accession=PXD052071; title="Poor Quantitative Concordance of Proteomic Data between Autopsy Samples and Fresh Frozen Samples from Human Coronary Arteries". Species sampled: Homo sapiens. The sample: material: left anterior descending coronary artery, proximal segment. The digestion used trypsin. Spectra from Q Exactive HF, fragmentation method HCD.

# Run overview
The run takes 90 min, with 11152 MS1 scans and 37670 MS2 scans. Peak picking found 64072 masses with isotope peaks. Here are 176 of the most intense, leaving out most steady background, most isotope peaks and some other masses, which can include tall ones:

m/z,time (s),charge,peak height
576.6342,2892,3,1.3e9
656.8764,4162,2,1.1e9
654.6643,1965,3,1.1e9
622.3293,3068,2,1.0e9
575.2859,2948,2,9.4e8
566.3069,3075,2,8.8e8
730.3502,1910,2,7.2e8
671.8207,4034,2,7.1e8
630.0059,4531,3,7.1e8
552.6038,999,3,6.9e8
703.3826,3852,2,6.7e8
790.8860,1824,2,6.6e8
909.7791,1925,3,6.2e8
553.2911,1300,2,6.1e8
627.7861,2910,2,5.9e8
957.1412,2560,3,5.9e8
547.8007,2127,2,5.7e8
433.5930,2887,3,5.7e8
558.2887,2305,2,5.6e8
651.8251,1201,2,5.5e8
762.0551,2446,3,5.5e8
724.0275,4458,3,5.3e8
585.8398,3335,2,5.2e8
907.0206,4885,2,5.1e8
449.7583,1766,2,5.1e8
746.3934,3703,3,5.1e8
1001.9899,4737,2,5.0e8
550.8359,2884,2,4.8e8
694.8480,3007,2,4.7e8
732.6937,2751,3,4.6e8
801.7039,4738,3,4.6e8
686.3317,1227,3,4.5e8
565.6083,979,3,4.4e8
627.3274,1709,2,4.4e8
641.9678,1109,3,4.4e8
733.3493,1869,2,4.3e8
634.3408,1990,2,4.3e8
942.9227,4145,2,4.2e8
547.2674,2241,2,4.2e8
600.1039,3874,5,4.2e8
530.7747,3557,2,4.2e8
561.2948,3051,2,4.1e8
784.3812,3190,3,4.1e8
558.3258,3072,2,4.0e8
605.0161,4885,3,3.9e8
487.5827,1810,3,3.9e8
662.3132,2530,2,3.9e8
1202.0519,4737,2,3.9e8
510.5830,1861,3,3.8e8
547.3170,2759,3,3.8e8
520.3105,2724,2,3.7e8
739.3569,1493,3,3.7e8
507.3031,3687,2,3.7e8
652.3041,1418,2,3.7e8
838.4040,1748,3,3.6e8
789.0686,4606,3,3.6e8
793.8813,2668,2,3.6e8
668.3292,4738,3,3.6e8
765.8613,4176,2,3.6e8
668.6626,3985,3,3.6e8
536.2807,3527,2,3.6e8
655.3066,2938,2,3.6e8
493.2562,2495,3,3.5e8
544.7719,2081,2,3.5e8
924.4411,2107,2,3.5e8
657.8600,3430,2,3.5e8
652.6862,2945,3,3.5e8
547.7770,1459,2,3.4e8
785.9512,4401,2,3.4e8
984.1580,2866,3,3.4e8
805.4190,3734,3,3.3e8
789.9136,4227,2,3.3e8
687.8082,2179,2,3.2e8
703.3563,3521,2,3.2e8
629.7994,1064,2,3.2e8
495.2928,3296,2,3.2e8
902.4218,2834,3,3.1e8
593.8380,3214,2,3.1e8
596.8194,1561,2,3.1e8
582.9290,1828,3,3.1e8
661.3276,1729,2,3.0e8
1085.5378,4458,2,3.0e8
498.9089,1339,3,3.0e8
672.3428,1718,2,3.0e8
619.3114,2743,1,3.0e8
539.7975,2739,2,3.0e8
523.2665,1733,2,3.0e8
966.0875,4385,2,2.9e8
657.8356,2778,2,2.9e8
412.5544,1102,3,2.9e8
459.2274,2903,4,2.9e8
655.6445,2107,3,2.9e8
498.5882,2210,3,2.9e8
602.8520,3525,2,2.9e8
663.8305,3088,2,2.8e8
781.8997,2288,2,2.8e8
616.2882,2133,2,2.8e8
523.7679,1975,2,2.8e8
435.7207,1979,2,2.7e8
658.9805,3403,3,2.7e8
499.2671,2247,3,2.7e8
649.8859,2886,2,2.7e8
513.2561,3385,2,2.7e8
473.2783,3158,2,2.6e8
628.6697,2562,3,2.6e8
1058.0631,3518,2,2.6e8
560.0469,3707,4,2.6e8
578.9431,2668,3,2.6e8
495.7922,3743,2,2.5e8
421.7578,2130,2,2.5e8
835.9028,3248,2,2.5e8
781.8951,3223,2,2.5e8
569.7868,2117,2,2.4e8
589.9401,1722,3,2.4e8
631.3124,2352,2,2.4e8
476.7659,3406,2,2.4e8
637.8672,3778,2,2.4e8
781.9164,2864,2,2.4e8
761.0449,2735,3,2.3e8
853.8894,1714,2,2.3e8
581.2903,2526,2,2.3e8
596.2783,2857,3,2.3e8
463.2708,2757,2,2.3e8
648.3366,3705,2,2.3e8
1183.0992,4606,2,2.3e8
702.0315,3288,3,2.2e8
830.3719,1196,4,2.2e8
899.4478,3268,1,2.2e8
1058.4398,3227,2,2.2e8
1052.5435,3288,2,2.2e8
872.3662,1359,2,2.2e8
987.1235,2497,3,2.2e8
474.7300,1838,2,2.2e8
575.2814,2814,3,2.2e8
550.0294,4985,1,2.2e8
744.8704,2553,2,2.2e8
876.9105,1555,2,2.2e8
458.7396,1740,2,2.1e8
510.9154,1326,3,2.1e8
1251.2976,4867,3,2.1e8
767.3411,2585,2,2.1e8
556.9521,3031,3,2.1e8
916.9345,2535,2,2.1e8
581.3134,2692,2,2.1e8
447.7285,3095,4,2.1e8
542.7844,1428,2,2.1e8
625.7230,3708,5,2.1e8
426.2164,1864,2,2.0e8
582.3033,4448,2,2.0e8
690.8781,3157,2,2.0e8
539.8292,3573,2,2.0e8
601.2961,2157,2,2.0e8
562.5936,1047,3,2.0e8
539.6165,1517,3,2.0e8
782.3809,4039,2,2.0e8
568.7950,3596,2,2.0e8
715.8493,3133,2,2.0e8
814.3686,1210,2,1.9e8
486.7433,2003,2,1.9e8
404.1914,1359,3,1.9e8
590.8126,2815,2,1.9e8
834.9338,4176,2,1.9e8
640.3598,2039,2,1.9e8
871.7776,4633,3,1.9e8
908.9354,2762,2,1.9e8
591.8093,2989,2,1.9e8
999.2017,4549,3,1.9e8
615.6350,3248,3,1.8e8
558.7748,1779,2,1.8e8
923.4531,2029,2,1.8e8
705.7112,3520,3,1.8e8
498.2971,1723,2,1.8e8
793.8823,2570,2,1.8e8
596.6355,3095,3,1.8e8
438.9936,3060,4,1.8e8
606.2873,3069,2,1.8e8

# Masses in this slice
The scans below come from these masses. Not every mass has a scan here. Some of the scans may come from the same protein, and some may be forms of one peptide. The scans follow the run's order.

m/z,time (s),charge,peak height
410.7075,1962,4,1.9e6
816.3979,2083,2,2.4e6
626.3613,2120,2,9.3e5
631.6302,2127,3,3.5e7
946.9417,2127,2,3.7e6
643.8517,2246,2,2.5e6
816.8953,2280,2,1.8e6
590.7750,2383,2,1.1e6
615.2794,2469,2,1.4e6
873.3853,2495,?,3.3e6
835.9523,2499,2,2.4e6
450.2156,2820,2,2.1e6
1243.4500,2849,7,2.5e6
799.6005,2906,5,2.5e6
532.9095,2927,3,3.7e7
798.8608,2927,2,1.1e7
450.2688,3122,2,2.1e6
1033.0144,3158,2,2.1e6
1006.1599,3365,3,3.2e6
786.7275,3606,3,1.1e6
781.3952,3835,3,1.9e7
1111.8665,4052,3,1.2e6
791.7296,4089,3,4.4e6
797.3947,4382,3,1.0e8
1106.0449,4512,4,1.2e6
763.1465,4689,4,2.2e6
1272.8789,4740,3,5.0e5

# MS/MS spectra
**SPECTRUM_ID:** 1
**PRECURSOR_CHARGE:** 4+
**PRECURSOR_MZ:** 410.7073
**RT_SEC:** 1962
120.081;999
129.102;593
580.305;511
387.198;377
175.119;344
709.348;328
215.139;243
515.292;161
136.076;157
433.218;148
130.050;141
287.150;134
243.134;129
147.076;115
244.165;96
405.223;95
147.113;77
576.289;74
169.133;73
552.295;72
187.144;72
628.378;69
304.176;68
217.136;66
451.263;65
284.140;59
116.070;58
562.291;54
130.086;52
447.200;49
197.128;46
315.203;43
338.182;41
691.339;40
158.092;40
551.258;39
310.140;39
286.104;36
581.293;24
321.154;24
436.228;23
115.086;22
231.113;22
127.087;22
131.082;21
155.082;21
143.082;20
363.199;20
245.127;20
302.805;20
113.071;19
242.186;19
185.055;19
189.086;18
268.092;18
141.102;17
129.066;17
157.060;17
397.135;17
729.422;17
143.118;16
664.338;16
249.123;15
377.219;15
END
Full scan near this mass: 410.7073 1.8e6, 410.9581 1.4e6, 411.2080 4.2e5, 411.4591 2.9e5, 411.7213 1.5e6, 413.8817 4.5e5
Assignments: [(175.12, "y1 +R"), (387.20, "y3 +PN(+0.98)"), (515.29, "y4 +K"), (628.38, "y5 +L"), (729.42, "y6 +T"), (304.18, "b2 +FR"), (433.22, "b3 +E"), (158.09, "y1-NH3"), (287.15, "b2-NH3"), (405.22, "a3"), (120.08, "imm(F)")]
Suggested sequence: FREFEDSTLKPN(+0.98)R (98%)
Protein: Versican core protein (VCAN, P13611)

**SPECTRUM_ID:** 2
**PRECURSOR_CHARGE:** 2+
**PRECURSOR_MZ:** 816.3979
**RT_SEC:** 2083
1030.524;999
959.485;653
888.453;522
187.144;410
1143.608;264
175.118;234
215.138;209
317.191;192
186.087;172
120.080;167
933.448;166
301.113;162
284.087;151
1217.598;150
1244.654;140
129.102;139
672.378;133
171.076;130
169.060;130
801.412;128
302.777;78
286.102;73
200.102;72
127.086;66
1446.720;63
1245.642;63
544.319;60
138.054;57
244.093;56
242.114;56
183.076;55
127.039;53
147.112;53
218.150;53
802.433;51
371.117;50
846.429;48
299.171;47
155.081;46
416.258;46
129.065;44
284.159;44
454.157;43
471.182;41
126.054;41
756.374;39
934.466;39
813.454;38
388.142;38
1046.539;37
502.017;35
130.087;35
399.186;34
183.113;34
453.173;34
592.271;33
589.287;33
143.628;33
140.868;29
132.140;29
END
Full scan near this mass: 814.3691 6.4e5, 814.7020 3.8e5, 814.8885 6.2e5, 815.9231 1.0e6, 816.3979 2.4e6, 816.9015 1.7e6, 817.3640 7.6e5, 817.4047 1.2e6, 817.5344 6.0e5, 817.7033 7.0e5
Assignments: [(175.12, "y1 +R"), (317.19, "y3 +AA"), (416.26, "y4 +V"), (544.32, "y5 +Q"), (672.38, "y6 +Q"), (801.41, "y7 +E"), (888.45, "y8 +S"), (959.49, "y9 +A"), (1030.52, "y10 +A"), (1143.61, "y11 +I"), (1244.65, "y12 +T"), (1446.72, "y14 +DS"), (186.09, "b2 +GQ"), (301.11, "b3 +D"), (388.14, "b4 +S"), (169.06, "b2-NH3"), (284.09, "b3-NH3"), (371.12, "b4-NH3"), (471.18, "b5-H2O"), (187.14, "int(TI-CO)"), (215.14, "int(TI)"), (244.09, "int(QD)"), (299.17, "int(QVA)")]
Suggested sequence: GQDSTIAASEQQVAAR (90%)
Protein: Versican core protein (VCAN, P13611)

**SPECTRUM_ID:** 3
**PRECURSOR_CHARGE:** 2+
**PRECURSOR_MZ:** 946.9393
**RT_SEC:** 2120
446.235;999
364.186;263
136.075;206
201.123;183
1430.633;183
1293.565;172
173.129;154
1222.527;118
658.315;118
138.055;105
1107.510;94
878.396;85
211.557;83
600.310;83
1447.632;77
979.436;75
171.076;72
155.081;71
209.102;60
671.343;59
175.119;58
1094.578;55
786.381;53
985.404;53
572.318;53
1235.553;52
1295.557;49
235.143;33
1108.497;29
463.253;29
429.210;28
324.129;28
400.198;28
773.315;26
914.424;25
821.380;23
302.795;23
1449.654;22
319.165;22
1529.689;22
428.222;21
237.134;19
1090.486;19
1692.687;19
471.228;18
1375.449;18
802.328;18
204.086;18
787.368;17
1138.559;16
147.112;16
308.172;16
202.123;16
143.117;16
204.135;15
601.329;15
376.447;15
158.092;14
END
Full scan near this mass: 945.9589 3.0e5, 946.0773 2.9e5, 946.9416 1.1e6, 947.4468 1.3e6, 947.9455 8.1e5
Assignments: [(175.12, "y1 +R"), (446.24, "y4 +PSS"), (658.32, "y6 +PD"), (821.38, "y7 +Y"), (878.40, "y8 +G"), (979.44, "y9 +T"), (1107.51, "y10 +Q"), (1222.53, "y11 +N(+0.98)"), (1293.57, "y12 +A"), (1430.63, "y13 +H"), (1529.69, "y14 +V"), (201.12, "b2 +TV"), (364.19, "b3 +Y"), (463.25, "b4 +V"), (600.31, "b5 +H"), (671.34, "b6 +A"), (786.38, "b7 +N(+0.98)"), (914.42, "b8 +Q"), (1235.55, "b11 +TGY"), (1447.63, "b13 +PD"), (158.09, "y1-NH3"), (428.22, "y4-H2O"), (429.21, "y4-NH3"), (1090.49, "y10-NH3"), (173.13, "a2"), (572.32, "a5"), (209.10, "int(HA)"), (237.13, "int(VH)"), (308.17, "int(VHA)"), (324.13, "int(HAN(+0.98))"), (400.20, "int(YVH)"), (136.08, "imm(Y)")]
Suggested sequence: TVYVHAN(+0.98)QTGYPDPSSR (98%)
Protein: Aggrecan core protein (ACAN, P16112)

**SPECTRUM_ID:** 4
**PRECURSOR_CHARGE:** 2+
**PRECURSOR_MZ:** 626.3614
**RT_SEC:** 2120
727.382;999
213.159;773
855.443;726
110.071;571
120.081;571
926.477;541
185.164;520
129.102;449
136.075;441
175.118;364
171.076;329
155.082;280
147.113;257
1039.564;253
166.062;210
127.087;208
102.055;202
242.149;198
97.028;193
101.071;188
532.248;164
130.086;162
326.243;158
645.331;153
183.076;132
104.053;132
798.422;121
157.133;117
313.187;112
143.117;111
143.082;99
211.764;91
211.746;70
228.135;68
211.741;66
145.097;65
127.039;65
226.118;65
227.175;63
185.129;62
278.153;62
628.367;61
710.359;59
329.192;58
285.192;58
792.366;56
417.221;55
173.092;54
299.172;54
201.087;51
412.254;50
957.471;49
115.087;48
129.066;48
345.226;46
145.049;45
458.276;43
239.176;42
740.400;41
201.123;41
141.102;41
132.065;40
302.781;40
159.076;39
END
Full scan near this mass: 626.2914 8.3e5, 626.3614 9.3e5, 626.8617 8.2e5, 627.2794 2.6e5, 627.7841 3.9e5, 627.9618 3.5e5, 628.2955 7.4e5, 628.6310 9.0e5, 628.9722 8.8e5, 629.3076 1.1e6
Assignments: [(175.12, "y1 +R"), (727.38, "y6"), (798.42, "y7 +A"), (855.44, "y8 +G"), (926.48, "y9 +A"), (1039.56, "y10 +L"), (213.16, "b2 +VL"), (326.24, "b3 +L"), (710.36, "y6-NH3"), (185.16, "a2"), (226.12, "int(GAP)"), (242.15, "int(LAG)"), (313.19, "int(LAGA)"), (101.07, "imm(Q)")]
Suggested sequence: VLLAGAPQAQQR (99%)
Protein: Lysyl oxidase homolog 1 (LOXL1, Q08397)

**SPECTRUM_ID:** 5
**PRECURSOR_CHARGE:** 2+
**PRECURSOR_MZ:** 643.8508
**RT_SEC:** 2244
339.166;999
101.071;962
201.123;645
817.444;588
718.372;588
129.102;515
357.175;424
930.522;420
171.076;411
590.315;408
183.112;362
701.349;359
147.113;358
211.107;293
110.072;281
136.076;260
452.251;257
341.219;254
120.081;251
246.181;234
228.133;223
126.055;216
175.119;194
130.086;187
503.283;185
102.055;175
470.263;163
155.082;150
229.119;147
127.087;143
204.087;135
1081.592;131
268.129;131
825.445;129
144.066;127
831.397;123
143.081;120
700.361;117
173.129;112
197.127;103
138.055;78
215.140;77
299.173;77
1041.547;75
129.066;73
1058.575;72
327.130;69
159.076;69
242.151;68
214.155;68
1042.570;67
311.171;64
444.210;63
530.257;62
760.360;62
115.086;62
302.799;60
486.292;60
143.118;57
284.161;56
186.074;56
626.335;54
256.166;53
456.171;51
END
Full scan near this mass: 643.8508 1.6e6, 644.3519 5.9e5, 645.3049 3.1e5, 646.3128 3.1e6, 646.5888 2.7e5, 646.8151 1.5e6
Assignments: none made
Suggested sequence: unidentified

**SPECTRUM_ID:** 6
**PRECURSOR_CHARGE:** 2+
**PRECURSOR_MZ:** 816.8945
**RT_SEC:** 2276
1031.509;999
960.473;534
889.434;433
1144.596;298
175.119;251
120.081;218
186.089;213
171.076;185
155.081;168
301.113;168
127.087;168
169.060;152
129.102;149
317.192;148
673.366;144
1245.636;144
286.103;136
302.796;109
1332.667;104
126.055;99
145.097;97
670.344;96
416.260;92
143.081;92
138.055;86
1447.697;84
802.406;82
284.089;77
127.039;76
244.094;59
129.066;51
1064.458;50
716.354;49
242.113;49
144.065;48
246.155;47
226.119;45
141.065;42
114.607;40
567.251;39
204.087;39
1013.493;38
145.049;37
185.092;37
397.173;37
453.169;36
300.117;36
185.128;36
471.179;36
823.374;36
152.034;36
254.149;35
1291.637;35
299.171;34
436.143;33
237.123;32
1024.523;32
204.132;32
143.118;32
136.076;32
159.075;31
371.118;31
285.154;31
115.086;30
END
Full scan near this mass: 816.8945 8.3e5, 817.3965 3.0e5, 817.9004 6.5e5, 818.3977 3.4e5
Relative to scan 2, the neutral mass is about 0.99 Da heavier. The peaks in common include scan 2's b2, b3, y1, y3 and y4. Shifted by that mass: scan 2's y6 to 673.37, y7 to 802.41, y8 to 889.43, y9 to 960.47, y10 to 1031.51.
Assignments: [(175.12, "y1 +R"), (246.16, "y2 +A"), (317.19, "y3 +A"), (416.26, "y4 +V"), (673.37, "y6 +Q(+0.98)Q"), (802.41, "y7 +E"), (889.43, "y8 +S"), (960.47, "y9 +A"), (1031.51, "y10 +A"), (1144.60, "y11 +I"), (1245.64, "y12 +T"), (1332.67, "y13 +S"), (1447.70, "y14 +D"), (186.09, "b2 +GQ"), (301.11, "b3 +D"), (1013.49, "y10-H2O"), (169.06, "b2-NH3"), (284.09, "b3-NH3"), (371.12, "b4-NH3"), (471.18, "b5-H2O"), (115.09, "int(AA-CO)"), (141.07, "int(AS-H2O)"), (143.08, "int(AA)"), (159.08, "int(AS)"), (185.13, "int(IA)"), (244.09, "int(QD)"), (299.17, "int(QVA)")]
Suggested sequence: GQDSTIAASEQ(+0.98)QVAAR (55%) or GQDSTIAASEQQ(+0.98)VAAR (45%)
The site of the modification is ambiguous.
Protein: Versican core protein (VCAN, P13611)

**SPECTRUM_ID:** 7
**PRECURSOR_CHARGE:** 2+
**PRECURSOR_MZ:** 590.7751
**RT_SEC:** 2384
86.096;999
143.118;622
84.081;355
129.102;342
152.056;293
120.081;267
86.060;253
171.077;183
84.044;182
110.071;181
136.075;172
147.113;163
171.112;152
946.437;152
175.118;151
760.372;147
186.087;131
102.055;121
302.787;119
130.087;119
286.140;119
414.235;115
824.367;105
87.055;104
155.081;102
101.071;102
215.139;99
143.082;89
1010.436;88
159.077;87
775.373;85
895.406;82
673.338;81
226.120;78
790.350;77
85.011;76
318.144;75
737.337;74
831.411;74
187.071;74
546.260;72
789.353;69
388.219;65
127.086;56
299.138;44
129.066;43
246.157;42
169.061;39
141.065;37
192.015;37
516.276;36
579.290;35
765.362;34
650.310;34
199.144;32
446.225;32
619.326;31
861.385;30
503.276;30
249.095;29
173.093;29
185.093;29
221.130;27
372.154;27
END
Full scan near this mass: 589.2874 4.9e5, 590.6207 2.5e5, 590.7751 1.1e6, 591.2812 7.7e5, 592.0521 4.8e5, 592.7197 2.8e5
Assignments: [(175.12, "y1 +R"), (246.16, "y2 +A"), (503.28, "y4 +AW"), (650.31, "y5 +M(+15.99)"), (737.34, "y6 +S"), (824.37, "y7 +S"), (895.41, "y8 +A"), (1010.44, "y9 +N(+0.98)"), (171.11, "b2 +GI"), (286.14, "b3 +N(+0.98)"), (673.34, "y6-CH4SO"), (760.37, "y7-CH4SO"), (831.41, "y8-CH4SO"), (946.44, "y9-CH4SO"), (143.12, "a2"), (86.10, "imm(L/I)")]
Suggested sequence: GIN(+0.98)ASSM(+15.99)AWAR (95%)
Protein: Laminin subunit alpha-5 (LAMA5, O15230)

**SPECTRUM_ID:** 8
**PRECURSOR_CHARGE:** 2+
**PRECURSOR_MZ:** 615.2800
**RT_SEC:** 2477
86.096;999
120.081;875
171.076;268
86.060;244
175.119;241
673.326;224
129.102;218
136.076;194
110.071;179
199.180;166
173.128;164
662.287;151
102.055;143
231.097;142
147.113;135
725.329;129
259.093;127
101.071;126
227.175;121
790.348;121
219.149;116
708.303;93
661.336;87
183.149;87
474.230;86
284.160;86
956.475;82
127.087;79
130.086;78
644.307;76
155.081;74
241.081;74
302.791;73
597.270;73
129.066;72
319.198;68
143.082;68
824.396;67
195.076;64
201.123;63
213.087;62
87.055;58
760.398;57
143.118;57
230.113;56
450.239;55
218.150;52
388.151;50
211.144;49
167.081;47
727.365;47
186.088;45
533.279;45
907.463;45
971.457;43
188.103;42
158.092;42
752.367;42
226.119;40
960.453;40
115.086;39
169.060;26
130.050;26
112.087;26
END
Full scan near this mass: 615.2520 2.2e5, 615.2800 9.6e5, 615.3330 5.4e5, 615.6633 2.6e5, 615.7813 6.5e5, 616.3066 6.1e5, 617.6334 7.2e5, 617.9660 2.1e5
Assignments: [(147.11, "y1 +K"), (218.15, "y2 +A"), (319.20, "y3 +T"), (450.24, "y4 +M"), (597.27, "y5 +M(+15.99)"), (725.33, "y6 +Q"), (824.40, "y7 +V"), (971.46, "y8 +F"), (259.09, "b2 +EE"), (129.10, "y1-H2O"), (130.09, "y1-NH3"), (201.12, "y2-NH3"), (661.34, "y6-CH4SO"), (708.30, "y6-NH3"), (760.40, "y7-CH4SO"), (241.08, "b2-H2O"), (388.15, "b3-H2O"), (102.06, "a1"), (231.10, "a2"), (101.07, "imm(Q)"), (120.08, "imm(F)")]
Suggested sequence: EEFVQM(+15.99)MTAK (90%) or EEFVQMM(+15.99)TAK (5%)
The site of the modification is ambiguous.
Protein: Calmodulin-1 (CALM1, P0DP23)

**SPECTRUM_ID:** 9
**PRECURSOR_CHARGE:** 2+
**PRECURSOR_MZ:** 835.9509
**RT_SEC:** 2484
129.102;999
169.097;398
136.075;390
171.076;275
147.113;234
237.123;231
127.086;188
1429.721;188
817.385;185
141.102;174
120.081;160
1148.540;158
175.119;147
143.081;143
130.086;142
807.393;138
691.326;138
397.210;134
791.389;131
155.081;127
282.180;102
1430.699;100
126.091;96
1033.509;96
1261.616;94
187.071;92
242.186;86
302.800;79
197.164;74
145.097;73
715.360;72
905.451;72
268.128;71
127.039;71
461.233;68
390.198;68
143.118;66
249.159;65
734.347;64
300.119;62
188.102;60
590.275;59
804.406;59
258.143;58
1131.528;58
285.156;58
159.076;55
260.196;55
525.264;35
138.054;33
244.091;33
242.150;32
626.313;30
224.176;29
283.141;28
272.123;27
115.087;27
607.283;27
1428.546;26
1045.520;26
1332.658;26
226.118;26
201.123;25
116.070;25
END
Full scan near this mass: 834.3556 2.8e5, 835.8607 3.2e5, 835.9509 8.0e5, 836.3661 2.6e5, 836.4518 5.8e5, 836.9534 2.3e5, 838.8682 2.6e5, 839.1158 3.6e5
Assignments: [(147.11, "y1 +K"), (390.20, "y3 +NE"), (461.23, "y4 +A"), (590.28, "y5 +E"), (691.33, "y6 +T"), (804.41, "y7 +I"), (905.45, "y8 +T"), (1033.51, "y9 +Q"), (1148.54, "y10 +N(+0.98)"), (1261.62, "y11 +I"), (1332.66, "y12 +A"), (1429.72, "y13 +P"), (715.36, "y13^2"), (242.19, "b2 +KI"), (129.10, "y1-H2O"), (130.09, "y1-NH3"), (258.14, "y2-H2O"), (1131.53, "y10-NH3"), (224.18, "b2-H2O"), (282.18, "int(IPA)"), (397.21, "int(PAIN(+0.98))"), (525.26, "int(PAIN(+0.98)Q)"), (626.31, "int(PAIN(+0.98)QT)")]
Suggested sequence: KIPAIN(+0.98)QTITEANEK (95%)
Protein: Laminin subunit gamma-1 (LAMC1, P11047)

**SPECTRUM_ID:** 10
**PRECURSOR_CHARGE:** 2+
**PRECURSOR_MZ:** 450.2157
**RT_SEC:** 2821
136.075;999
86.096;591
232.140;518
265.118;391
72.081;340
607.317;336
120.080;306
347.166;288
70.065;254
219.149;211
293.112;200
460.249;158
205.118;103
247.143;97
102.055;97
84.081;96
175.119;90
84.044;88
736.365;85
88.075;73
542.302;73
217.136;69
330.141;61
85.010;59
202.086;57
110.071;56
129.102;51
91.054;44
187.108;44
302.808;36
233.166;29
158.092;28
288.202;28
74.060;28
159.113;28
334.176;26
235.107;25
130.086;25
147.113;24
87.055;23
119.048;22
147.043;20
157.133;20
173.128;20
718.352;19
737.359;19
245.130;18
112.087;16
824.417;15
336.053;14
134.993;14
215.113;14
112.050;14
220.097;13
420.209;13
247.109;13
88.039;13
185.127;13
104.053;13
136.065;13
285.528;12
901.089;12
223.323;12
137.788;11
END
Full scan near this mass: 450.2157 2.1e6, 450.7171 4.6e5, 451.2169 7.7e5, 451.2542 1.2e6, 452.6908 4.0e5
Assignments: [(175.12, "y1 +R"), (232.14, "y2 +G"), (347.17, "y3 +N(+0.98)"), (460.25, "y4 +L"), (607.32, "y5 +F"), (736.37, "y6 +E"), (293.11, "b2 +YE"), (158.09, "y1-NH3"), (215.11, "y2-NH3"), (330.14, "y3-NH3"), (718.35, "y6-H2O"), (265.12, "a2"), (84.04, "imm(E-H2O)"), (86.10, "imm(L/I)"), (102.06, "imm(E)"), (112.09, "imm(R-NH3)"), (120.08, "imm(F)"), (136.08, "imm(Y)")]
Suggested sequence: YEFLN(+0.98)GR (99%)
Protein: Plasminogen (PLG, P00747)

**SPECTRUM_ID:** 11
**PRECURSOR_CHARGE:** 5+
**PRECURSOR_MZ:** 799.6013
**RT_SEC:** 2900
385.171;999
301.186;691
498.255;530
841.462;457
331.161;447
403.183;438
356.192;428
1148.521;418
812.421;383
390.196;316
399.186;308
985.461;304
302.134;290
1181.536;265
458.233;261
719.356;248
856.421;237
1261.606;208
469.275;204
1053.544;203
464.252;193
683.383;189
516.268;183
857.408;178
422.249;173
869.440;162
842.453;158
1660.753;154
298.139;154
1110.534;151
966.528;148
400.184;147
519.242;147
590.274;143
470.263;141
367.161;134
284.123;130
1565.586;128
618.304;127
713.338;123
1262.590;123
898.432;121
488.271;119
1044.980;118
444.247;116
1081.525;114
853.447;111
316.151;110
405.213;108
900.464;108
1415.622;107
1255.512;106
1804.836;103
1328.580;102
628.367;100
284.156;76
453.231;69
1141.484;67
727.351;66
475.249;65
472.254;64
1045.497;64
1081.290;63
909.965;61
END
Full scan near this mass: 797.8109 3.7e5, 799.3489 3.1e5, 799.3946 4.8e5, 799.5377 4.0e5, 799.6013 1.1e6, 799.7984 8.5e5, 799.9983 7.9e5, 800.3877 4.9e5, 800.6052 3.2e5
Assignments: [(390.20, "y4"), (519.24, "y5 +E"), (618.30, "y6 +V"), (719.36, "y7 +T"), (856.42, "y8 +H"), (985.46, "y9 +E"), (1148.52, "y10 +Y"), (1261.61, "y11 +L"), (1660.75, "y15"), (1804.84, "y17 +GS"), (1044.98, "y21^2"), (302.13, "b3 +SN(+0.98)V"), (403.18, "b4 +T"), (516.27, "b5 +L"), (316.15, "y3-NH3"), (284.12, "b3-H2O"), (385.17, "b4-H2O"), (498.26, "b5-H2O"), (488.27, "a5"), (400.18, "int(PSSQ)"), (405.21, "int(QLY)"), (422.25, "int(PAPR)")]
Suggested sequence: SN(+0.98)VTLPAPRPPPQPGGHTVGAGVGSPSSQLYEHTVEGGEK picked at isotope +1 (90%)
Protein: Tenascin-X (TNXB, P22105)

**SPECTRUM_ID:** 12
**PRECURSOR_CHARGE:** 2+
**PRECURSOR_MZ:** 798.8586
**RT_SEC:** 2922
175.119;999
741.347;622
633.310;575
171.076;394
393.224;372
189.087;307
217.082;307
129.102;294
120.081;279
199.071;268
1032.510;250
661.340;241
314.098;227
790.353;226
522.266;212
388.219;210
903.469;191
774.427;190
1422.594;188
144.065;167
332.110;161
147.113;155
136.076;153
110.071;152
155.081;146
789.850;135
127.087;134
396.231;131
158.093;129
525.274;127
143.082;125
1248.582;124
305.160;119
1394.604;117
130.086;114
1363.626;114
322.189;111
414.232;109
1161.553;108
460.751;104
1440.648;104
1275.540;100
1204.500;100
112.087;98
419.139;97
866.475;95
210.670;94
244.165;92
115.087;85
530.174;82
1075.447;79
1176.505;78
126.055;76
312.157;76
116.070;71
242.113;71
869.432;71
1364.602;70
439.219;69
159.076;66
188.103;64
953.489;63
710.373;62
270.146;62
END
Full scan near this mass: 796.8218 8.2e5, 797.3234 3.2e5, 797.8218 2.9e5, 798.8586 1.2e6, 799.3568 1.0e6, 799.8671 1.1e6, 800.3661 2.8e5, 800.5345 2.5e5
Assignments: [(175.12, "y1 +R"), (322.19, "y2 +F"), (393.22, "y3 +A"), (522.27, "y4 +E"), (396.23, "y6^2 +IR"), (460.75, "y7^2 +E"), (525.27, "y8^2 +E"), (633.31, "y10^2 +SE"), (741.35, "y12^2 +TD"), (217.08, "b2 +DT"), (332.11, "b3 +D"), (419.14, "b4 +S"), (1075.45, "b9"), (1204.50, "b10 +E"), (1275.54, "b11 +A"), (1422.59, "b12 +F"), (158.09, "y1-NH3"), (305.16, "y2-NH3"), (661.34, "y5-NH3"), (774.43, "y6-NH3"), (903.47, "y7-NH3"), (1032.51, "y8-NH3"), (1161.55, "y9-NH3"), (1248.58, "y10-NH3"), (1363.63, "y11-NH3"), (199.07, "b2-H2O"), (314.10, "b3-H2O"), (530.17, "b5-H2O"), (189.09, "a2"), (1176.51, "a10"), (1394.60, "a12"), (789.85, "p-H2O^2"), (790.35, "p-NH3^2"), (112.09, "imm(R-NH3)"), (120.08, "imm(F)")]
Suggested sequence: DTDSEEEIREAFR (99%)
Protein: Calmodulin-1 (CALM1, P0DP23)

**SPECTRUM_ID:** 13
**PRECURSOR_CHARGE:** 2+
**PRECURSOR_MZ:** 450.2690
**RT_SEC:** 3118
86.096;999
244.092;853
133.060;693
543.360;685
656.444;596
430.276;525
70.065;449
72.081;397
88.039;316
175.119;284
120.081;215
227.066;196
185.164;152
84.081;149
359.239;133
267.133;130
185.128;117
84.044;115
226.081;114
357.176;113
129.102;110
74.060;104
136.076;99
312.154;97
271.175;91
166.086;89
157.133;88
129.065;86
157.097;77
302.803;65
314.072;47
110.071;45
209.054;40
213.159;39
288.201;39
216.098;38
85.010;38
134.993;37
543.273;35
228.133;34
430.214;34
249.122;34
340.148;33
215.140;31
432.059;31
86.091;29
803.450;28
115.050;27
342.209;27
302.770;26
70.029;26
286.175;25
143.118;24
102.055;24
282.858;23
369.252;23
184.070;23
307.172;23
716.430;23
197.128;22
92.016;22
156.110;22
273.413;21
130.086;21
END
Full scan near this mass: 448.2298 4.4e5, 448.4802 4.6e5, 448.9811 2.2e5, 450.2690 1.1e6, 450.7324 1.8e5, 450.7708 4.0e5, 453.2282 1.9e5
Assignments: [(175.12, "y1 +R"), (288.20, "y2 +I"), (359.24, "y3 +A"), (430.28, "y4 +A"), (543.36, "y5 +L"), (656.44, "y6 +L"), (244.09, "b2 +DQ"), (357.18, "b3 +L"), (271.18, "y2-NH3"), (226.08, "b2-H2O"), (227.07, "b2-NH3"), (340.15, "b3-NH3"), (88.04, "a1"), (216.10, "a2"), (157.13, "int(LA-CO)"), (185.13, "int(LA)"), (84.04, "imm(Q-NH3)"), (86.10, "imm(L/I)")]
Suggested sequence: DQLLAAIR (99%)
Protein: Leiomodin-1 (LMOD1, P29536)

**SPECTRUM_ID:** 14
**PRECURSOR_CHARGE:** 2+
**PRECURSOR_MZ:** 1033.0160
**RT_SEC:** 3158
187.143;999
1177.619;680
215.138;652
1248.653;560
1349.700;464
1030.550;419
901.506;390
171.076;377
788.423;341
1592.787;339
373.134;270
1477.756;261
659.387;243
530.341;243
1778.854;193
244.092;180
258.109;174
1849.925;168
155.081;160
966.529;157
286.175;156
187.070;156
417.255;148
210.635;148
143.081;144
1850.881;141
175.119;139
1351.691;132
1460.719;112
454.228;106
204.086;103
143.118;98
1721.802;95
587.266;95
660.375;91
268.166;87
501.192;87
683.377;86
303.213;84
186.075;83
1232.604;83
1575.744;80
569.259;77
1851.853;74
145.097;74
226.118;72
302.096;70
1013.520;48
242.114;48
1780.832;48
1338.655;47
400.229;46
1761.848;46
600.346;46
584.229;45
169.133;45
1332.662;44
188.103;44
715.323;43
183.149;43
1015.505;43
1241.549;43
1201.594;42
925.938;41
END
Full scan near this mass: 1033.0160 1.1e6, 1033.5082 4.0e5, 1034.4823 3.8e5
Assignments: [(303.21, "y2 +RK"), (417.26, "y3 +N"), (530.34, "y4 +L"), (659.39, "y5 +E"), (788.42, "y6 +E"), (901.51, "y7 +I"), (1030.55, "y8 +E"), (1177.62, "y9 +F"), (1248.65, "y10 +A"), (1349.70, "y11 +T"), (1477.76, "y12 +Q"), (1592.79, "y13 +N(+0.98)"), (1778.85, "y15 +GE"), (215.14, "b2 +TL"), (286.18, "b3 +A"), (587.27, "b6 +GEN(+0.98)"), (715.32, "b7 +Q"), (400.23, "y3-NH3"), (1013.52, "y8-NH3"), (1332.66, "y11-NH3"), (1460.72, "y12-NH3"), (268.17, "b3-H2O"), (454.23, "b5-H2O"), (569.26, "b6-H2O"), (187.14, "a2"), (187.07, "int(GE)"), (244.09, "int(N(+0.98)Q)"), (258.11, "int(AGE)"), (302.10, "int(GEN(+0.98))"), (373.13, "int(EN(+0.98)Q)")]
Suggested sequence: TLAGEN(+0.98)QTAFEIEELNRK picked at isotope +1 (90%)
Protein: Laminin subunit gamma-1 (LAMC1, P11047)

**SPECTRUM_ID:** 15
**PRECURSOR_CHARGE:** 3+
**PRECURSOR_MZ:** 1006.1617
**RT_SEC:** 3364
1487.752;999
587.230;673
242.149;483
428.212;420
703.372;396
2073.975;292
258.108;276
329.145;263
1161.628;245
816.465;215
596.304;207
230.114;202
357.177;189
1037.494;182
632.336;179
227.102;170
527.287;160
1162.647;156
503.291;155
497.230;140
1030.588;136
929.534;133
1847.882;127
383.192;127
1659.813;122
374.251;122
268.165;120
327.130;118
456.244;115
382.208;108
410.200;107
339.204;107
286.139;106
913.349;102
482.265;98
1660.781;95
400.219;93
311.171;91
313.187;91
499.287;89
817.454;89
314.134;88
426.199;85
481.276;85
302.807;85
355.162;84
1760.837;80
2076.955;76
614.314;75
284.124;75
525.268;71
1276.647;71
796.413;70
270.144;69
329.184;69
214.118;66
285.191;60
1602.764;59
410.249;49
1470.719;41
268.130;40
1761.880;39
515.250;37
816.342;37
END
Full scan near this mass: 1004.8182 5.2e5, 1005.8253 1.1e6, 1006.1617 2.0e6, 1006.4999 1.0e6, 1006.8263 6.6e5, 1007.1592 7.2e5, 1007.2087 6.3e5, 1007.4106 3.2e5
Assignments: [(374.25, "y3 +ARK"), (503.29, "y4 +E"), (632.34, "y5 +E"), (703.37, "y6 +A"), (816.47, "y7 +L"), (929.53, "y8 +L"), (1030.59, "y9 +T"), (1161.63, "y10 +M"), (1276.65, "y11 +N(+0.98)"), (1487.75, "y13 +PN"), (1602.76, "y14 +D"), (1659.81, "y15 +G"), (1760.84, "y16 +T"), (1847.88, "y17 +S"), (2073.98, "y19 +PE"), (1037.49, "y19^2"), (242.15, "b3 +VAA"), (313.19, "b4 +A"), (400.22, "y7-NH3^2"), (1470.72, "y13-NH3"), (410.20, "b5-NH3"), (596.30, "b7-NH3"), (796.41, "b9-NH3"), (285.19, "a4"), (214.12, "int(NV)"), (227.10, "int(PE)"), (230.11, "int(TQ)"), (311.17, "int(VTQ-H2O)"), (314.13, "int(PES)"), (327.13, "int(DPN)"), (329.18, "int(VTQ)"), (355.16, "int(QPE)"), (587.23, "int(PESTGD)")]
Suggested sequence: VAAANVSVTQPESTGDPNN(+0.98)MTLLAEEARK picked at isotope +2 (85%)
Protein: Laminin subunit gamma-1 (LAMC1, P11047)

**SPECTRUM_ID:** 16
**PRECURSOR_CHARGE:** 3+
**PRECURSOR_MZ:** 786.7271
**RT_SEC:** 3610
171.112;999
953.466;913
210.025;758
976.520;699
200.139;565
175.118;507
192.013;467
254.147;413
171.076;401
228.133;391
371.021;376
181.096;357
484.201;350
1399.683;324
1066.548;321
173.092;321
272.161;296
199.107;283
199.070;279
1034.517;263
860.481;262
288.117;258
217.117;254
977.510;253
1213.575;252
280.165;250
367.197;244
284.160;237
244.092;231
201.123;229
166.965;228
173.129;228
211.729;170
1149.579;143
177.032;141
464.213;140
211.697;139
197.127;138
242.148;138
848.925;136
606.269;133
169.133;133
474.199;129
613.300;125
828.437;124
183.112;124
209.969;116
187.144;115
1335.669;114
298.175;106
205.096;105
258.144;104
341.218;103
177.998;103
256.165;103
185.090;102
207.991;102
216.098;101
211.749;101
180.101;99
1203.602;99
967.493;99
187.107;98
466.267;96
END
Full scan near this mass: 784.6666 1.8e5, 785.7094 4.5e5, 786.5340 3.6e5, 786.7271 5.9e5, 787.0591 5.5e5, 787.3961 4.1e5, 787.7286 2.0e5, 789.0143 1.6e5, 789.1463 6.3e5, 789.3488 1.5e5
Assignments: [(606.27, "y5"), (953.47, "y8 +PLH"), (1066.55, "y9 +L"), (1213.58, "y10 +M(+15.99)"), (1399.68, "y12 +SV"), (848.93, "y15^2 +PTV"), (171.11, "b2 +AV"), (272.16, "b3 +T"), (1149.58, "y10-CH4SO"), (254.15, "b3-H2O"), (244.09, "int(ADG)"), (280.17, "int(PTV-H2O)"), (288.12, "int(TAD)"), (298.18, "int(PTV)")]
Suggested sequence: AVTADGFPTVSVM(+15.99)LPLHSEQN(+0.98)K (75%) or AVTADGFPTVSVM(+15.99)LPLHSEQ(+0.98)NK (10%)
The site of the modification is ambiguous.
Protein: Versican core protein (VCAN, P13611)

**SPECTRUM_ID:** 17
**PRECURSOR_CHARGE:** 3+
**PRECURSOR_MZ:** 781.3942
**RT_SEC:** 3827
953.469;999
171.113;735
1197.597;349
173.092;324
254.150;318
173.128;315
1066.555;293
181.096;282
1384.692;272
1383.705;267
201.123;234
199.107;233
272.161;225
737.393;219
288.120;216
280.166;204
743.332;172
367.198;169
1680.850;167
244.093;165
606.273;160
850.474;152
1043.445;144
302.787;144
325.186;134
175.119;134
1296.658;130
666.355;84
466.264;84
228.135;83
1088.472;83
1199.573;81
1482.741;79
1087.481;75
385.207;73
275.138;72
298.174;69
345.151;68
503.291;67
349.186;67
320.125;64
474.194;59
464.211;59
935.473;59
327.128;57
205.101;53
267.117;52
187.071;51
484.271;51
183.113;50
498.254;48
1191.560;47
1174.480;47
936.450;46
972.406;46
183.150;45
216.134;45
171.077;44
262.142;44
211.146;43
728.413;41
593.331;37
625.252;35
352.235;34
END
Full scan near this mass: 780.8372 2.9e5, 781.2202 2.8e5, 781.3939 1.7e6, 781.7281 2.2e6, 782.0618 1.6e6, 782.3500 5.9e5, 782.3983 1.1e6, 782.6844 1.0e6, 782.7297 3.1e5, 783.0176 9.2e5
Assignments: [(262.14, "y2 +N(+0.98)K"), (606.27, "y5 +SEQ"), (743.33, "y6 +H"), (953.47, "y8 +PL"), (1066.56, "y9 +L"), (1197.60, "y10 +M"), (1296.66, "y11 +V"), (1383.71, "y12 +S"), (1680.85, "y15 +PTV"), (171.11, "b2 +AV"), (272.16, "b3 +T"), (936.45, "y8-NH3"), (254.15, "b3-H2O"), (325.19, "b4-H2O"), (173.09, "int(TA)"), (173.13, "int(VT-CO)"), (181.10, "int(PT-H2O)"), (183.11, "int(VT-H2O)"), (183.15, "int(LP-CO)"), (187.07, "int(AD)"), (199.11, "int(PT)"), (201.12, "int(VT)"), (211.15, "int(LP)"), (244.09, "int(QN(+0.98))"), (280.17, "int(PTV-H2O)"), (288.12, "int(TAD)"), (298.17, "int(PTV)"), (320.13, "int(DGF)"), (385.21, "int(PTVS)")]
Suggested sequence: AVTADGFPTVSVMLPLHSEQN(+0.98)K (95%)
Protein: Versican core protein (VCAN, P13611)

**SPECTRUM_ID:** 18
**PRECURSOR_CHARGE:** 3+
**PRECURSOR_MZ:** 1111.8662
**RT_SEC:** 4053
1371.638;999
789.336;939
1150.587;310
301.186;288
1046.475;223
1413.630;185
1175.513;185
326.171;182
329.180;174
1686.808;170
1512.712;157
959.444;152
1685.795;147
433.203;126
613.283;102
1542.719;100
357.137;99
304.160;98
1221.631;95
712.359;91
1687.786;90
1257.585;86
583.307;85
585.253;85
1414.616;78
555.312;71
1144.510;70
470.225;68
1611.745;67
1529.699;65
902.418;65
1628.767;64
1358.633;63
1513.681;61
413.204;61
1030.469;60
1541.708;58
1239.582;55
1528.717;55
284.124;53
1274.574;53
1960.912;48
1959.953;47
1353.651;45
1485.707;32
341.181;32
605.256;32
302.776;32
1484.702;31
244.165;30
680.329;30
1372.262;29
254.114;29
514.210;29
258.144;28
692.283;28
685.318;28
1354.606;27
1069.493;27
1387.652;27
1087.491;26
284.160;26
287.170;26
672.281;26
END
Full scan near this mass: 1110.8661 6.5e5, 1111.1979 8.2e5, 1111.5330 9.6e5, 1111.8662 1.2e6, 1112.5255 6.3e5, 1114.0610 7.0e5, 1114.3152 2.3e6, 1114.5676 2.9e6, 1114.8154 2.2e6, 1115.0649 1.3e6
Assignments: [(304.16, "y2 +ER"), (433.20, "y3 +E"), (605.26, "y5 +GD"), (692.28, "y6 +S"), (789.34, "y7 +P"), (902.42, "y8 +L"), (959.44, "y9 +G"), (1046.48, "y10 +S"), (1175.51, "y11 +E"), (1274.57, "y12 +V"), (1371.64, "y13 +P"), (1484.70, "y14 +L"), (1628.77, "y16 +SG"), (1685.80, "y17 +G"), (329.18, "b4"), (685.32, "b8"), (1087.49, "b12"), (1144.51, "b13 +G"), (1257.59, "b14 +L"), (1358.63, "b15 +T"), (1959.95, "b22"), (1354.61, "y13-NH3"), (1611.75, "y16-NH3"), (1069.49, "b12-H2O"), (1239.58, "b14-H2O"), (1528.72, "b17-H2O"), (301.19, "a4"), (258.14, "int(SGL)"), (326.17, "int(PVE)"), (357.14, "int(PSGD)"), (413.20, "int(PVES)"), (470.23, "int(PSGDL)"), (583.31, "int(PVESGL)"), (585.25, "int(PSGDLD)"), (1485.71, "y14 M+1"), (1686.81, "y17 M+1")]
Suggested sequence: ASGLPSGDLDSSGLTSTVGSGLPVESGLPSGDEER picked at isotope +3 (99%)
Protein: Aggrecan core protein (ACAN, P16112)

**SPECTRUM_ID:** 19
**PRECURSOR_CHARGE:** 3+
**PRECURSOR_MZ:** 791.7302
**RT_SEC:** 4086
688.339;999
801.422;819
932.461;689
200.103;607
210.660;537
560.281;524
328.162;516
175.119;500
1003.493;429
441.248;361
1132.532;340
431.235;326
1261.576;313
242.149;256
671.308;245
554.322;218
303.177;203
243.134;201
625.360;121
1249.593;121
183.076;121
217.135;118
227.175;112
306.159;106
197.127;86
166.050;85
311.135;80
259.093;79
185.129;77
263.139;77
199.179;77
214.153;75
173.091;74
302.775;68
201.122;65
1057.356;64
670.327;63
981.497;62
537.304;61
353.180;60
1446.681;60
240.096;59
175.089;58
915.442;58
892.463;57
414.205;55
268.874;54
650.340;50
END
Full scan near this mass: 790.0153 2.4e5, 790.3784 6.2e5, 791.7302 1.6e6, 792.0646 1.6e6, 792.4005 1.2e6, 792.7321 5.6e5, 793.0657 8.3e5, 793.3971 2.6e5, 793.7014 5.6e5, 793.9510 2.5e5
Assignments: [(175.12, "y1 +R"), (303.18, "y2 +Q"), (431.24, "y3 +Q"), (560.28, "y4 +E"), (688.34, "y5 +Q"), (801.42, "y6 +L"), (932.46, "y7 +M"), (1003.49, "y8 +A"), (1132.53, "y9 +E"), (1261.58, "y10 +E"), (200.10, "b2 +AQ"), (328.16, "b3 +Q"), (441.25, "b4 +L"), (554.32, "b5 +L"), (625.36, "b6 +A"), (414.21, "y3-NH3"), (670.33, "y5-H2O"), (671.31, "y5-NH3"), (915.44, "y7-NH3"), (183.08, "b2-NH3"), (311.14, "b3-NH3"), (537.30, "b5-NH3"), (981.50, "b10-H2O"), (173.09, "int(TA)"), (185.13, "int(LA)"), (199.18, "int(LL-CO)"), (214.15, "int(QL-CO)"), (227.18, "int(LL)"), (242.15, "int(QL)"), (243.13, "int(LE)"), (259.09, "int(EE)")]
Suggested sequence: AQQLLAN(+0.98)STALEEAMLQEQQR (75%) or AQQLLANSTALEEAMLQEQQR picked at isotope +1 (15%)
A deamidated peptide is hard to tell from a heavier isotope of the unmodified one.
Protein: Laminin subunit alpha-5 (LAMA5, O15230)

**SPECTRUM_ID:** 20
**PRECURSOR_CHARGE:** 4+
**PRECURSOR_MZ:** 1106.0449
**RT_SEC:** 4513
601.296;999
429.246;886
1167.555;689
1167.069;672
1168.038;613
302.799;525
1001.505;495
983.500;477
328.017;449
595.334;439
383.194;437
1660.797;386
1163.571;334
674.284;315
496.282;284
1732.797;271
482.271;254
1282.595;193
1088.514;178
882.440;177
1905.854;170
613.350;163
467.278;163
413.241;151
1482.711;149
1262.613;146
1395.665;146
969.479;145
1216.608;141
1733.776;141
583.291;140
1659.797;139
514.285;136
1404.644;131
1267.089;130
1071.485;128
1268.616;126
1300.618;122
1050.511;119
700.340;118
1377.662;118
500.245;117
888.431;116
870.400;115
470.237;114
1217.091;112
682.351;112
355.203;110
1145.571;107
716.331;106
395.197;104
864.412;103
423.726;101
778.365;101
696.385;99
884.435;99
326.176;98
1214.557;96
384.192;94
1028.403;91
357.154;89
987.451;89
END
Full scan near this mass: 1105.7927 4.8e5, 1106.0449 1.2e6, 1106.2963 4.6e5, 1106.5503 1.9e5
Assignments: [(429.25, "y4"), (601.30, "y6 +GD"), (716.33, "y7 +N(+0.98)"), (1262.61, "y11"), (1659.80, "y14 +HFL"), (1167.07, "y20^2"), (778.37, "y20^3"), (1216.61, "y21^2 +V"), (1267.09, "y22^2 +T"), (413.24, "b4"), (514.29, "b5 +T"), (613.35, "b6 +V"), (1001.51, "b10"), (1300.62, "b13 +PDS"), (355.20, "y3-NH3"), (583.29, "y6-H2O"), (496.28, "b5-H2O"), (595.33, "b6-H2O"), (696.39, "b7-H2O"), (882.44, "b9-H2O"), (983.50, "b10-H2O"), (1282.60, "b13-H2O"), (1482.71, "b15-H2O"), (383.19, "int(VPEG)"), (1660.80, "y14 M+1")]
Suggested sequence: LGELTVTDATPDSLSLSWTVPEGQFDHFLVQYRN(+0.98)GDGQPK picked at isotope +2 (90%)
Protein: Tenascin-X (TNXB, P22105)

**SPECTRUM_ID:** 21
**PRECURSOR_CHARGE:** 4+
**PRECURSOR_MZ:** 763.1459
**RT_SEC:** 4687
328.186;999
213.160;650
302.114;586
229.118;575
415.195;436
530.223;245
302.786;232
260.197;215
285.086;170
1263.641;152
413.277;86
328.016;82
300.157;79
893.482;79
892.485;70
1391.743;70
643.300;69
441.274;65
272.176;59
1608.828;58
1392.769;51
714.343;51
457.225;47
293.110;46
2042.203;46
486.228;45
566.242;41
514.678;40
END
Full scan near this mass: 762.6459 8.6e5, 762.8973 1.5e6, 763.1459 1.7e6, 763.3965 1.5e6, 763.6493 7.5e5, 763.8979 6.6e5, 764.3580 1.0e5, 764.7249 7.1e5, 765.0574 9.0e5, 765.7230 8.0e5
Assignments: [(260.20, "y2 +LK"), (892.49, "y7"), (1263.64, "y10 +ELE"), (1391.74, "y11 +K"), (213.16, "b2 +VI"), (328.19, "b3 +D"), (441.27, "b4 +L"), (413.28, "a4"), (229.12, "int(ID)"), (300.16, "int(DLA)"), (302.11, "int(WD)"), (415.20, "int(DLW)"), (530.22, "int(DLWD)"), (893.48, "y7 M+1")]
Suggested sequence: VIDLWDLAQSAN(+0.98)LTDKELEAFREELK picked at isotope +2 (60%) or VIDLWDLAQ(+0.98)SANLTDKELEAFREELK picked at isotope +2 (15%) or VIDLWDLAQSANLTDKELEAFREELK picked at isotope +3 (10%)
A deamidated peptide is hard to tell from a heavier isotope of the unmodified one.
Protein: Alpha-2-macroglobulin receptor-associated protein (LRPAP1, P30533)

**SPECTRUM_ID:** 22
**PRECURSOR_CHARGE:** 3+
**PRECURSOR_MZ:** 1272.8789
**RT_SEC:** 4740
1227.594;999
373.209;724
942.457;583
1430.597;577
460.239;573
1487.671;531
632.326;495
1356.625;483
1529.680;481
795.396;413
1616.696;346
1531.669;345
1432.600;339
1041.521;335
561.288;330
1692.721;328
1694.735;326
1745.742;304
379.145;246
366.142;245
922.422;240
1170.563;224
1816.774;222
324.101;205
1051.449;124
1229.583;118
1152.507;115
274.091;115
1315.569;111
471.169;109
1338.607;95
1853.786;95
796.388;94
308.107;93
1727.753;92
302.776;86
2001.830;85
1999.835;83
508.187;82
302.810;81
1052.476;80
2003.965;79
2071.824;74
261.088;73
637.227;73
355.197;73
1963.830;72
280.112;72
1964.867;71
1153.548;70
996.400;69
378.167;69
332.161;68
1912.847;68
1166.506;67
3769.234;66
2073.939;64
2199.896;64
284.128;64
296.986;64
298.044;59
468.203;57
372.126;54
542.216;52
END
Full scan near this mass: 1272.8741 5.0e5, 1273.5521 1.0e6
Assignments: [(373.21, "y3 +PEK"), (460.24, "y4 +S"), (561.29, "y5 +T"), (632.33, "y6 +A"), (795.40, "y7 +Y"), (942.46, "y8 +F"), (1041.52, "y9 +V"), (1170.56, "y10 +E"), (1227.59, "y11 +G"), (1356.63, "y12 +E"), (1487.67, "y13 +M"), (1616.70, "y14 +E"), (1745.74, "y15 +E"), (1816.77, "y16 +A"), (1963.83, "y17 +F"), (922.42, "b8"), (1051.45, "b9 +E"), (1152.51, "b10 +T"), (1315.57, "b11 +Y"), (1430.60, "b12 +D"), (1529.68, "b13 +V"), (1692.72, "b14 +Y"), (1999.84, "b16 +C(+57.02)F"), (2199.90, "b18 +AE"), (355.20, "y3-H2O"), (1153.55, "y10-NH3"), (1338.61, "y12-H2O"), (1727.75, "y15-H2O"), (261.09, "int(EM)"), (280.11, "int(C(+57.02)F-CO)"), (308.11, "int(C(+57.02)F)"), (324.10, "int(YC(+57.02))"), (378.17, "int(YDV)"), (379.15, "int(C(+57.02)FA)"), (471.17, "int(YC(+57.02)F)"), (508.19, "int(C(+57.02)FAE)")]
Suggested sequence: TYGIRDTN(+0.98)ETYDVYC(+57.02)FAEEMEGEVFYATSPEK picked at isotope +1 (90%)
Protein: Aggrecan core protein (ACAN, P16112)

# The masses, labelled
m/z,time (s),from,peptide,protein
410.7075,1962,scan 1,FREFEDSTLKPN(+0.98)R,VCAN
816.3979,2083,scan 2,GQDSTIAASEQQVAAR,VCAN
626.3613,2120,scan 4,VLLAGAPQAQQR,LOXL1
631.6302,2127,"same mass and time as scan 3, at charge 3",TVYVHAN(+0.98)QTGYPDPSSR,ACAN
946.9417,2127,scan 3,TVYVHAN(+0.98)QTGYPDPSSR,ACAN
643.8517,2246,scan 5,not assigned,-
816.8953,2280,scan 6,GQDSTIAASEQ(+0.98)QVAAR (site uncertain),VCAN
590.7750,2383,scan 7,GIN(+0.98)ASSM(+15.99)AWAR,LAMA5
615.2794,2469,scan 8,EEFVQM(+15.99)MTAK (site uncertain),CALM1
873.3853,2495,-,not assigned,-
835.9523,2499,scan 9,KIPAIN(+0.98)QTITEANEK,LAMC1
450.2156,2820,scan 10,YEFLN(+0.98)GR,PLG
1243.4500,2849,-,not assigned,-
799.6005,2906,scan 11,SN(+0.98)VTLPAPRPPPQPGGHTVGAGVGSPSSQLYEHTVEGGEK picked at isotope +1,TNXB
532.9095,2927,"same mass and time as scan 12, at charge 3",DTDSEEEIREAFR,CALM1
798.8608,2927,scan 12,DTDSEEEIREAFR,CALM1
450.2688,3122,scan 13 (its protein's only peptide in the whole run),DQLLAAIR,LMOD1 (rests on one peptide)
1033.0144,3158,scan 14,TLAGEN(+0.98)QTAFEIEELNRK picked at isotope +1,LAMC1
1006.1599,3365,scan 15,VAAANVSVTQPESTGDPNN(+0.98)MTLLAEEARK picked at isotope +2,LAMC1
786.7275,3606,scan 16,AVTADGFPTVSVM(+15.99)LPLHSEQN(+0.98)K (site uncertain),VCAN
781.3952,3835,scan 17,AVTADGFPTVSVMLPLHSEQN(+0.98)K,VCAN
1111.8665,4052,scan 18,ASGLPSGDLDSSGLTSTVGSGLPVESGLPSGDEER picked at isotope +3,ACAN
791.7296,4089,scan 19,AQQLLAN(+0.98)STALEEAMLQEQQR (uncertain),LAMA5
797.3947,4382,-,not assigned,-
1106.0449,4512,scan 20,LGELTVTDATPDSLSLSWTVPEGQFDHFLVQYRN(+0.98)GDGQPK picked at isotope +2,TNXB
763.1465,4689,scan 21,VIDLWDLAQSAN(+0.98)LTDKELEAFREELK picked at isotope +2 (uncertain),LRPAP1
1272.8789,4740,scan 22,TYGIRDTN(+0.98)ETYDVYC(+57.02)FAEEMEGEVFYATSPEK picked at isotope +1,ACAN

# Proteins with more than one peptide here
- Scans 1, 2, 6, 16 and 17: 3 peptides of Versican core protein (VCAN, P13611). These scans cover residues 2476-2497, 2524-2536 and 3021-3036 of its 3396 residues.
- Scans 3, 18 and 22: 3 peptides of Aggrecan core protein (ACAN, P16112). These scans cover residues 232-263, 327-343 and 891-925 of its 2530 residues.
- Scans 7 and 19: 2 peptides of Laminin subunit alpha-5 (LAMA5, O15230). These scans cover residues 2194-2204 and 2562-2582 of its 3695 residues.
- Scans 8 and 12: 2 peptides of Calmodulin-1 (CALM1, P0DP23). These scans cover residues 79-91 and 140-149 of its 149 residues.
- Scans 9, 14 and 15: 3 peptides of Laminin subunit gamma-1 (LAMC1, P11047). These scans cover residues 1157-1185, 1218-1235 and 1390-1404 of its 1609 residues.
- Scans 11 and 20: 2 peptides of Tenascin-X (TNXB, P22105). These scans cover residues 30-69 and 1990-2029 of its 4244 residues.